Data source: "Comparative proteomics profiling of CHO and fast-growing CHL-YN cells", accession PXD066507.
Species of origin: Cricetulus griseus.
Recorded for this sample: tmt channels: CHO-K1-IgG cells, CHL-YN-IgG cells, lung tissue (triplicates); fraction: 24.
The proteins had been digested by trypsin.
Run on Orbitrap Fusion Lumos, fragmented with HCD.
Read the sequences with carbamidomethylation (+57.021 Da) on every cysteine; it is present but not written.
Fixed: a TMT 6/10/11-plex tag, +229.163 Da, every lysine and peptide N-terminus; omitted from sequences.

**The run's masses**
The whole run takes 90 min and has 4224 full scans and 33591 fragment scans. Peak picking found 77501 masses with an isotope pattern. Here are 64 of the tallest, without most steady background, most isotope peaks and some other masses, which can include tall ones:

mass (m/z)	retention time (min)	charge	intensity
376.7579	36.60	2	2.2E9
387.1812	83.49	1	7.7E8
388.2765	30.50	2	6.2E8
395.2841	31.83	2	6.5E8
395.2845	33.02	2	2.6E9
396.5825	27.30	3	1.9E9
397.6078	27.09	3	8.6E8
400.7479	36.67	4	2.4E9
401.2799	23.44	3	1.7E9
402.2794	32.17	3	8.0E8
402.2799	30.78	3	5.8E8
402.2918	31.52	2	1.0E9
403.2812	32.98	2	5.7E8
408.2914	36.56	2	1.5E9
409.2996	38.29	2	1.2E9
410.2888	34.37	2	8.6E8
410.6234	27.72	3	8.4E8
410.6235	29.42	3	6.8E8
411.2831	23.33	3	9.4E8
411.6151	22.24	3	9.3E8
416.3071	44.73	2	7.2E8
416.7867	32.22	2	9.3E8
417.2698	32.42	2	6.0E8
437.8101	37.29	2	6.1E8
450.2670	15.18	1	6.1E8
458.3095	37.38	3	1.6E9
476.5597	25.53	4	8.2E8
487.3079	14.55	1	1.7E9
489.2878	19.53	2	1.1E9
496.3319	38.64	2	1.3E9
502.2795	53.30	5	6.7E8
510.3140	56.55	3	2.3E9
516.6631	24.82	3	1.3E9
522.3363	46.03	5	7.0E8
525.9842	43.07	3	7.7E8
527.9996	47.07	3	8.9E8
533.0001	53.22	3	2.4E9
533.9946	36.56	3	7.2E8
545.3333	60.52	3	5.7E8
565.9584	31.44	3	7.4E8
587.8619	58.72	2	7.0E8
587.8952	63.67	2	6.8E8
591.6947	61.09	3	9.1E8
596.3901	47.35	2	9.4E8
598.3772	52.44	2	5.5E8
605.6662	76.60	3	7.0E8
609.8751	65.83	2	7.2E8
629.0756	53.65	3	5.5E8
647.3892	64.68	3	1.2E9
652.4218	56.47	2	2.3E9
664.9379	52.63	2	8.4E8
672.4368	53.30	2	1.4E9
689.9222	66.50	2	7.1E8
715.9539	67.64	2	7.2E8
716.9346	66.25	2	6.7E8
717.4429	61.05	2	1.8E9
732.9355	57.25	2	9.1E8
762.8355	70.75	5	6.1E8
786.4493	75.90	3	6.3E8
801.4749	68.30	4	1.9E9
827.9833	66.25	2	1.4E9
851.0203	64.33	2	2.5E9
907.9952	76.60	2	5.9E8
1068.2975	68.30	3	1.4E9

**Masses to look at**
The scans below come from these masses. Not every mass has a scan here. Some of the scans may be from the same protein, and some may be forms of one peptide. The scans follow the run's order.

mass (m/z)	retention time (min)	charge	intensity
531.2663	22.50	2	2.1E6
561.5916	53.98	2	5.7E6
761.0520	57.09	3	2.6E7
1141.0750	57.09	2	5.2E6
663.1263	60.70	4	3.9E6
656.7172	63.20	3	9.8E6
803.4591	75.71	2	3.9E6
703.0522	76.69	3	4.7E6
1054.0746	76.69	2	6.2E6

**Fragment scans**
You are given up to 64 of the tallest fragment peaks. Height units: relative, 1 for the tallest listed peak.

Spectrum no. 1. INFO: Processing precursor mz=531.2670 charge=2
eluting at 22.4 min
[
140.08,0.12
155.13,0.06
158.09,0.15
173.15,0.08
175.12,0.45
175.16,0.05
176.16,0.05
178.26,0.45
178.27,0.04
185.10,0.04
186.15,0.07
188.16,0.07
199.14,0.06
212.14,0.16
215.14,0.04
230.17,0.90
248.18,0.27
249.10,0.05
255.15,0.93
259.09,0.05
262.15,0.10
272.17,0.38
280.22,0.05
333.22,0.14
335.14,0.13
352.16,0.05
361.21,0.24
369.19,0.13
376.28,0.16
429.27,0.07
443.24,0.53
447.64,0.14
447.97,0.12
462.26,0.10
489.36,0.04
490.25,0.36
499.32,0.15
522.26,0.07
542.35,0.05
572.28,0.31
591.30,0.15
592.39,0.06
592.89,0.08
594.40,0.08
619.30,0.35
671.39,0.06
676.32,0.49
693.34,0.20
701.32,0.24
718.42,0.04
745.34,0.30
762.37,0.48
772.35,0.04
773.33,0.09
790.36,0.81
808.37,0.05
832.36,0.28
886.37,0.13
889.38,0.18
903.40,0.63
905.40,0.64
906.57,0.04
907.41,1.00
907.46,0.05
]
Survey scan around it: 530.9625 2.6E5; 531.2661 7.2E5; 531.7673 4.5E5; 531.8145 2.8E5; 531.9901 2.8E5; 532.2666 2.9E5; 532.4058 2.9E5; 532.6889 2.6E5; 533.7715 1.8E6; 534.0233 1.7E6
Interpreted peaks:
- 175.12: y1 +R
- 272.17: y2 +P
- 443.24: y4 +GN
- 572.28: y5 +E
- 701.32: y6 +E
- 361.21: b1 +M
- 490.25: b2 +E
- 619.30: b3 +E
- 676.32: b4 +G
- 790.36: b5 +N
- 158.09: y1-NH3
- 255.15: y2-NH3
- 369.19: y3-NH3
- 772.35: b5-H2O
- 773.33: b5-NH3
- 333.22: a1
- 462.26: a2
- 591.30: a3
- 762.37: a5
- 522.26: prec-H2O++
- 259.09: int EE
- 230.17: intact tag
Sequence: MEEGNPR (99%)

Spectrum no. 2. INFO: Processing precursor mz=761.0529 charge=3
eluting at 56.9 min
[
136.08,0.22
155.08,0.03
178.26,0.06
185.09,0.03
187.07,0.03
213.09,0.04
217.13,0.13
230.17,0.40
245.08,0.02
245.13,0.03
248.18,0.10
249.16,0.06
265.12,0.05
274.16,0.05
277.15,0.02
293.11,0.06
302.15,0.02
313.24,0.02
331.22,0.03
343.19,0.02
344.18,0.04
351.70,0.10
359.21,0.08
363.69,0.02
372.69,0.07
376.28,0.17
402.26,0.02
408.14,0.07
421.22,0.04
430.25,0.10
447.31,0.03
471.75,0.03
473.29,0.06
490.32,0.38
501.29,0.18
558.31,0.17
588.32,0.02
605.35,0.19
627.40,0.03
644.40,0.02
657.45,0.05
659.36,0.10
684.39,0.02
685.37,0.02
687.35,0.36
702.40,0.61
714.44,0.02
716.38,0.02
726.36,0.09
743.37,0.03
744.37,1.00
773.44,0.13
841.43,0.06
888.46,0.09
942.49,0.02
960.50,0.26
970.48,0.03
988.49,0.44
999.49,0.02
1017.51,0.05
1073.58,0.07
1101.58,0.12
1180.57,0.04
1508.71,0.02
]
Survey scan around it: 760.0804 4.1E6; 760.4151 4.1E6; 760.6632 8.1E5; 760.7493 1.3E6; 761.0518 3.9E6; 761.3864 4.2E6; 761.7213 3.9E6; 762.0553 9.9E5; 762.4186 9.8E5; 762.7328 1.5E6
Interpreted peaks:
- 376.28: y1 +K
- 490.32: y2 +N
- 605.35: y3 +D
- 702.40: y4 +P
- 351.70: y4++
- 773.44: y5 +A
- 888.46: y6 +D
- 1017.51: y7 +E
- 1180.57: y8 +Y
- 359.21: b1 +E
- 430.25: b2 +A
- 501.29: b3 +A
- 558.31: b4 +G
- 687.35: b5 +E
- 744.37: b6 +G
- 841.43: b7 +P
- 988.49: b8 +F
- 1101.58: b9 +L
- 1508.71: b12 +YED
- 588.32: y3-NH3
- 684.39: y4-H2O
- 685.37: y4-NH3
- 343.19: y4-NH3++
- 999.49: y7-H2O
- 726.36: b6-H2O
- 970.48: b8-H2O
- 331.22: a1
- 402.26: a2
- 473.29: a3
- 659.36: a5
- 716.38: a6
- 960.50: a8
- 1073.58: a9
- 155.08: int GP
- 185.09: int PD-CO
- 187.07: int GE
- 213.09: int PD
- 217.13: int PF-CO
- 245.08: int ED
- 245.13: int PF
- 249.16: int LY-CO
- 265.12: int YE-CO
- 277.15: int LY
- 293.11: int YE
- 302.15: int GPF
- 408.14: int YED
- 136.08: Imm-Y
- 230.17: intact tag
Sequence: EAAGEGPFLYEDAPDNK (99%)

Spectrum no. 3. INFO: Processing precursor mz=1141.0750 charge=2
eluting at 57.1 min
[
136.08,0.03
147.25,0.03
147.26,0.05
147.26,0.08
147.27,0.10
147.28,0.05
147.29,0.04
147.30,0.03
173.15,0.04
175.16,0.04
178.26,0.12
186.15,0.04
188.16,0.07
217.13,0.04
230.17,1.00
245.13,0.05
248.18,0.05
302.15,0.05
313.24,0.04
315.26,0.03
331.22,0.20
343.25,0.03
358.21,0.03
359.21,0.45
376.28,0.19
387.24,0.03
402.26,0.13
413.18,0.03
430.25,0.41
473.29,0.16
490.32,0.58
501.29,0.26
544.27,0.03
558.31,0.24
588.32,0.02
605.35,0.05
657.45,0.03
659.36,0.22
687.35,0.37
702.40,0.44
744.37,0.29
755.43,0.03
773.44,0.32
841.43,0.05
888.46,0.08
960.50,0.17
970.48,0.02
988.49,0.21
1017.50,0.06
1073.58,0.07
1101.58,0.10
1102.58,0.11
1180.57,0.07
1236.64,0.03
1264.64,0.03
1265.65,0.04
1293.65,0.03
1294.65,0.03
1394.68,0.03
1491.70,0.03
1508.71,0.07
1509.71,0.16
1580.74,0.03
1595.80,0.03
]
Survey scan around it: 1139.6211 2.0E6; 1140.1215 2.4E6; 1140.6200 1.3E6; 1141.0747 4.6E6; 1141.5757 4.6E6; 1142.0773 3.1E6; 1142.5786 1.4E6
Same neutral mass as scan 2, at another charge and at about the same time. Shared peaks include scan 2's y1, y2, y3, y4, y5, y6, y7 and y8.
Interpreted peaks:
- 376.28: y1 +K
- 490.32: y2 +N
- 605.35: y3 +D
- 702.40: y4 +P
- 773.44: y5 +A
- 888.46: y6 +D
- 1017.50: y7 +E
- 1180.57: y8 +Y
- 1293.65: y9 +L
- 359.21: b1 +E
- 430.25: b2 +A
- 501.29: b3 +A
- 558.31: b4 +G
- 687.35: b5 +E
- 744.37: b6 +G
- 841.43: b7 +P
- 988.49: b8 +F
- 1101.58: b9 +L
- 1264.64: b10 +Y
- 1508.71: b12 +ED
- 588.32: y3-NH3
- 755.43: y5-H2O
- 970.48: b8-H2O
- 331.22: a1
- 402.26: a2
- 473.29: a3
- 659.36: a5
- 960.50: a8
- 1073.58: a9
- 1236.64: a10
- 217.13: int PF-CO
- 245.13: int PF
- 302.15: int GPF
- 358.21: int PFL
- 136.08: Imm-Y
- 230.17: intact tag
- 1102.58: b9 13C
- 1265.65: b10 13C
- 1294.65: y9 13C
Sequence: EAAGEGPFLYEDAPDNK (99%)

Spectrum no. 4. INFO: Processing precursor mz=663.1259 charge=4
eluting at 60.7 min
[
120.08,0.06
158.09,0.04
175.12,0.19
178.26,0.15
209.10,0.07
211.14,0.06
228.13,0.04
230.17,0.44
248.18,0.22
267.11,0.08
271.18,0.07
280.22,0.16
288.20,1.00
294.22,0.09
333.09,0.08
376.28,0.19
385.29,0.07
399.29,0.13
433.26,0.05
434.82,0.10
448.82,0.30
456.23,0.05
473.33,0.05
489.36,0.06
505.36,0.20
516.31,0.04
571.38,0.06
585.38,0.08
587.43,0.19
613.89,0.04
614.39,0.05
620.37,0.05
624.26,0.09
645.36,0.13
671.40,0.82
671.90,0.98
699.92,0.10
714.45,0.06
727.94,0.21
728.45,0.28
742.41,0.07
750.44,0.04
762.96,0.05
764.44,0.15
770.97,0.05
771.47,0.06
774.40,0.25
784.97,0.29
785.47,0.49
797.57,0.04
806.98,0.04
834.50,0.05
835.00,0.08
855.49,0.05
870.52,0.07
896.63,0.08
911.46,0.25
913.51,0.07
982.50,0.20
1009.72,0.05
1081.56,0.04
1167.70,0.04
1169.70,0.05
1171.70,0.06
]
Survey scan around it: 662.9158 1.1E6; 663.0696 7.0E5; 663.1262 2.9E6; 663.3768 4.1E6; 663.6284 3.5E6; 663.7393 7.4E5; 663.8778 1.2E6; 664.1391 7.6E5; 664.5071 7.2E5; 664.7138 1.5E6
Interpreted peaks:
- 175.12: y1 +R
- 288.20: y2 +L
- 516.31: y4 +ID
- 645.36: y5 +E
- 774.40: y6 +E
- 911.46: y7 +H
- 456.23: y7++
- 982.50: y8 +A
- 1081.56: y9 +V
- 587.43: b1 +K
- 294.22: b1++
- 797.57: b3 +PL
- 399.29: b3++
- 896.63: b4 +V
- 448.82: b4++
- 1009.72: b5 +L
- 505.36: b5++
- 585.38: b6++ +C
- 613.89: b7++ +G
- 671.40: b8++ +D
- 727.94: b9++ +L
- 784.97: b10++ +N
- 834.50: b11++ +V
- 158.09: y1-NH3
- 271.18: y2-NH3
- 209.10: int AH
- 211.14: int PL
- 228.13: int LN
- 267.11: int HE
- 333.09: int CGD
- 230.17: intact tag
- 614.39: b7++ 13C
- 671.90: b8++ 13C
- 728.45: b9++ 13C
- 785.47: b10++ 13C
- 835.00: b11++ 13C
Sequence: KPLVLCGDLNVAHEEIDLR (99%)

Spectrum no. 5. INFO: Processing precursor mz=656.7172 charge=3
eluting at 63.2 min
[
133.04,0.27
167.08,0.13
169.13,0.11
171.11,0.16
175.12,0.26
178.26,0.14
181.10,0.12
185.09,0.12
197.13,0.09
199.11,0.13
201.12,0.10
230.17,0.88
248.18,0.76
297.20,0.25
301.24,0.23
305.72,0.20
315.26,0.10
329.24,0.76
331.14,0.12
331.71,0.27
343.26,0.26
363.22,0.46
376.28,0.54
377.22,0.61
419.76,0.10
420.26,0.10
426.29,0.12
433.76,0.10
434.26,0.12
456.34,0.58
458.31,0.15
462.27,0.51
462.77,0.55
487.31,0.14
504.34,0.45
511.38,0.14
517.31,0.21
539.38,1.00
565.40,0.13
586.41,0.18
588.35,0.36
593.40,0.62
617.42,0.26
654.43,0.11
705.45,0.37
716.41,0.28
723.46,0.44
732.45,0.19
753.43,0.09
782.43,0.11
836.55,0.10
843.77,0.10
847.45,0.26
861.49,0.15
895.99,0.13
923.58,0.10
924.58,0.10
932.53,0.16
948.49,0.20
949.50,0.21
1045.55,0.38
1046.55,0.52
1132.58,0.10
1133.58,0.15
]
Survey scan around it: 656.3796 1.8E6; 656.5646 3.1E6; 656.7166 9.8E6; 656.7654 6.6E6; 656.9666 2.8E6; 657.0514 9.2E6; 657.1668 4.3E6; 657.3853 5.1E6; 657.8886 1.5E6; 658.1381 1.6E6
Interpreted peaks:
- 376.28: y1 +K
- 504.34: y2 +Q
- 617.42: y3 +I
- 732.45: y4 +D
- 861.49: y5 +E
- 932.53: y6 +A
- 343.26: b1 +I
- 456.34: b2 +L
- 593.40: b3 +H
- 297.20: b3++
- 753.43: b4 +C
- 377.22: b4++
- 433.76: b5++ +L
- 462.27: b6++ +G
- 487.31: y2-NH3
- 315.26: a1
- 565.40: a3
- 331.14: int CLG
- 133.04: Imm-C(cam)
- 230.17: intact tag
- 462.77: b6++ 13C
Sequence: ILHCLGLAEDIQK (99%)
Further peaks fit a co-eluting peptide: VPLPSLSPTMQAGTIAR [z=3] - y1 175.12, b2 426.29, y5 517.31, b3 539.38, y6 588.35, y7 716.41, b5 723.46, b6 836.55, y8 847.45, b7 923.58, y9 948.49, y10 1045.55, y11 1132.58

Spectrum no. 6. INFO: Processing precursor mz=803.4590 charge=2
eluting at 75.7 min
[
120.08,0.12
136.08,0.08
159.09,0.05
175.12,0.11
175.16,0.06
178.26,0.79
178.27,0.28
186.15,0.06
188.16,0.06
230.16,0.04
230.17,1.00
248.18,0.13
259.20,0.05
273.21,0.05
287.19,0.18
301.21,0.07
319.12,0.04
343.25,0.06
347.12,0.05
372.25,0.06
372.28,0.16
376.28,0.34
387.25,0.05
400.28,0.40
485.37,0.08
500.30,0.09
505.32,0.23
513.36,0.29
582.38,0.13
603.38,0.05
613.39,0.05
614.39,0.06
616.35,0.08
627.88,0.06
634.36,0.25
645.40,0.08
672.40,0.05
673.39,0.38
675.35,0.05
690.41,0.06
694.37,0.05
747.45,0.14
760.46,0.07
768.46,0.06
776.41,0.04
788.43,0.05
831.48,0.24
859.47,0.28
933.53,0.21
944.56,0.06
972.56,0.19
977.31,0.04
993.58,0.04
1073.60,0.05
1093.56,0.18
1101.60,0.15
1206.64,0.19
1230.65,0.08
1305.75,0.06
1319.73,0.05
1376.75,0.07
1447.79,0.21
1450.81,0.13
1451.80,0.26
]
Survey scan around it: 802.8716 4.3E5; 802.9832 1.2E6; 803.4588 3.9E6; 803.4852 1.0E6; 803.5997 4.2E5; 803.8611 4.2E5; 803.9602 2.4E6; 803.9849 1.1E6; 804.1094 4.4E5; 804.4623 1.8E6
Interpreted peaks:
- 376.28: y1 +K
- 505.32: y2 +E
- 634.36: y3 +E
- 747.45: y4 +I
- 933.53: y5 +W
- 1093.56: y6 +C
- 1206.64: y7 +L
- 1319.73: y8 +L
- 287.19: b1 +G
- 400.28: b2 +L
- 513.36: b3 +L
- 673.39: b4 +C
- 859.47: b5 +W
- 972.56: b6 +I
- 1101.60: b7 +E
- 1230.65: b8 +E
- 616.35: y3-H2O
- 259.20: a1
- 372.28: a2
- 485.37: a3
- 645.40: a4
- 831.48: a5
- 944.56: a6
- 1073.60: a7
- 319.12: int CW-CO
- 347.12: int CW
- 159.09: Imm-W
- 230.17: intact tag
Sequence: GLLCWIEEK (99%)

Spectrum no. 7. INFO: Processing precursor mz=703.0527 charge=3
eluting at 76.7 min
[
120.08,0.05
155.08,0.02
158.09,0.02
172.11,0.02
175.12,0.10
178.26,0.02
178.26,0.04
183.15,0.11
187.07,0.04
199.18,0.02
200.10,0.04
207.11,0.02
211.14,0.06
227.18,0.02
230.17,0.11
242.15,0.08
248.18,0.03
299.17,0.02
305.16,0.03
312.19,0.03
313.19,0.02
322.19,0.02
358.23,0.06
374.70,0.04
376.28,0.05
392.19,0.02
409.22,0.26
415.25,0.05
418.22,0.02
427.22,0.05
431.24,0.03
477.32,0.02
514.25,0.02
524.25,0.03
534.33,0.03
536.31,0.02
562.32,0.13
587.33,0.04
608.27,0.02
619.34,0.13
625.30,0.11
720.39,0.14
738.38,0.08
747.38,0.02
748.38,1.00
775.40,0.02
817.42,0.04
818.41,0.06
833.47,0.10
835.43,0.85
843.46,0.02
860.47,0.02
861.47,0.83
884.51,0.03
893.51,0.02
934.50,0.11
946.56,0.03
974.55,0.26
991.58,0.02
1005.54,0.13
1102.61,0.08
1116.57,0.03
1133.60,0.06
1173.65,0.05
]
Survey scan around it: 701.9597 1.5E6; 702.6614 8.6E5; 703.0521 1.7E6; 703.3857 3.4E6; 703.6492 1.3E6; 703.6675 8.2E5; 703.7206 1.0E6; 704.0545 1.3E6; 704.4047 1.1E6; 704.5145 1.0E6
Interpreted peaks:
- 175.12: y1 +R
- 322.19: y2 +F
- 409.22: y3 +S
- 524.25: y4 +D
- 625.30: y5 +T
- 738.38: y6 +L
- 835.43: y7 +P
- 418.22: y7++
- 934.50: y8 +V
- 1005.54: y9 +A
- 1133.60: y10 +Q
- 358.23: b1 +Q
- 415.25: b2 +G
- 562.32: b3 +F
- 619.34: b4 +G
- 748.38: b5 +E
- 861.47: b6 +L
- 974.55: b7 +L
- 1102.61: b8 +Q
- 1173.65: b9 +A
- 158.09: y1-NH3
- 305.16: y2-NH3
- 392.19: y3-NH3
- 608.27: y5-NH3
- 817.42: y7-H2O
- 818.41: y7-NH3
- 1116.57: y10-NH3
- 843.46: b6-H2O
- 534.33: a3
- 720.39: a5
- 833.47: a6
- 946.56: a7
- 172.11: int QA-CO
- 183.15: int PL-CO
- 187.07: int GE
- 199.18: int LL-CO
- 200.10: int QA
- 211.14: int PL
- 227.18: int LL
- 242.15: int LQ
- 299.17: int QAV
- 312.19: int PLT
- 313.19: int LQA
- 427.22: int PLTD
- 514.25: int PLTDS
- 120.08: Imm-F
- 230.17: intact tag
Sequence: QGFGELLQAVPLTDSFR (99%)

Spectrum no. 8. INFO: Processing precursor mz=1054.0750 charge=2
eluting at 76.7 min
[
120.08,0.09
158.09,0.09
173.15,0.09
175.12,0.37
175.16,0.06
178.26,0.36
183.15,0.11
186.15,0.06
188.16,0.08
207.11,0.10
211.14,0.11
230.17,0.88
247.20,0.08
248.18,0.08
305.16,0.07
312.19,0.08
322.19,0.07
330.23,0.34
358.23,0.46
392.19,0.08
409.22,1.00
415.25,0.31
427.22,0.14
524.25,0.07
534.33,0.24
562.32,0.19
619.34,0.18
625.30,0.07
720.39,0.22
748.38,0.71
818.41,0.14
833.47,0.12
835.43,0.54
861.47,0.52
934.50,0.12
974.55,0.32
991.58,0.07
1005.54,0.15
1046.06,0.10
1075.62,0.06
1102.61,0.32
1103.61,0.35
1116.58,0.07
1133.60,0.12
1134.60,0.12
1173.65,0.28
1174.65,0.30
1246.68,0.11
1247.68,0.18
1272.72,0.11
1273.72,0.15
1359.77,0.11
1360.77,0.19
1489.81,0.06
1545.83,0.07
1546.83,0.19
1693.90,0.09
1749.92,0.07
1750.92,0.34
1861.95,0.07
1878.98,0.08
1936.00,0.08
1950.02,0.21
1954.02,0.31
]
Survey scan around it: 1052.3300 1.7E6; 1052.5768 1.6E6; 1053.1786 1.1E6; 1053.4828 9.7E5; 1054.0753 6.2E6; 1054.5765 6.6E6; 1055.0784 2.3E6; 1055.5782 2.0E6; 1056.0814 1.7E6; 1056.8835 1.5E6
Same neutral mass as scan 7, in a different charge state and at about the same time. Shared peaks include scan 7's y2, y3, y4, y5, y7, y8, y9 and y10.
Interpreted peaks:
- 175.12: y1 +R
- 322.19: y2 +F
- 409.22: y3 +S
- 524.25: y4 +D
- 625.30: y5 +T
- 835.43: y7 +PL
- 934.50: y8 +V
- 1005.54: y9 +A
- 1133.60: y10 +Q
- 1246.68: y11 +L
- 1359.77: y12 +L
- 1545.83: y14 +GE
- 1749.92: y16 +GF
- 358.23: b1 +Q
- 415.25: b2 +G
- 562.32: b3 +F
- 619.34: b4 +G
- 748.38: b5 +E
- 861.47: b6 +L
- 974.55: b7 +L
- 1102.61: b8 +Q
- 1173.65: b9 +A
- 1272.72: b10 +V
- 158.09: y1-NH3
- 305.16: y2-NH3
- 392.19: y3-NH3
- 818.41: y7-NH3
- 1116.58: y10-NH3
- 330.23: a1
- 534.33: a3
- 720.39: a5
- 833.47: a6
- 183.15: int PL-CO
- 211.14: int PL
- 312.19: int PLT
- 427.22: int PLTD
- 120.08: Imm-F
- 230.17: intact tag
- 1103.61: b8 13C
- 1134.60: y10 13C
- 1174.65: b9 13C
- 1273.72: b10 13C
Sequence: QGFGELLQAVPLTDSFR (99%)

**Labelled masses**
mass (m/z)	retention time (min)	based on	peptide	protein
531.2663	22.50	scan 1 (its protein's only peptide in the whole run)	MEEGNPR	Serinc3 (rests on one peptide)
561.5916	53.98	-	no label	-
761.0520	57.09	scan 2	EAAGEGPFLYEDAPDNK	APE
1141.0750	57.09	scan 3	EAAGEGPFLYEDAPDNK	APE
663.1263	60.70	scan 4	KPLVLCGDLNVAHEEIDLR	APE
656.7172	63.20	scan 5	ILHCLGLAEDIQK	Blvra
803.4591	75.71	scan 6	GLLCWIEEK	Blvra
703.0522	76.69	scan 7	QGFGELLQAVPLTDSFR	APE
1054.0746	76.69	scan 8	QGFGELLQAVPLTDSFR	APE

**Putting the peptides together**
- Scans 2, 3, 4, 7 and 8: 3 peptides of DNA repair nuclease/redox regulator APEX1 (APE, Q9Z2J2). These scans cover residues 35-51, 202-220 and 237-253 of its 317 residues.
- Scans 5 and 6: 2 peptides of Biliverdin reductase A (Blvra, A0A8C2QCP6). These scans cover residues 210-218 and 277-289 of its 295 residues.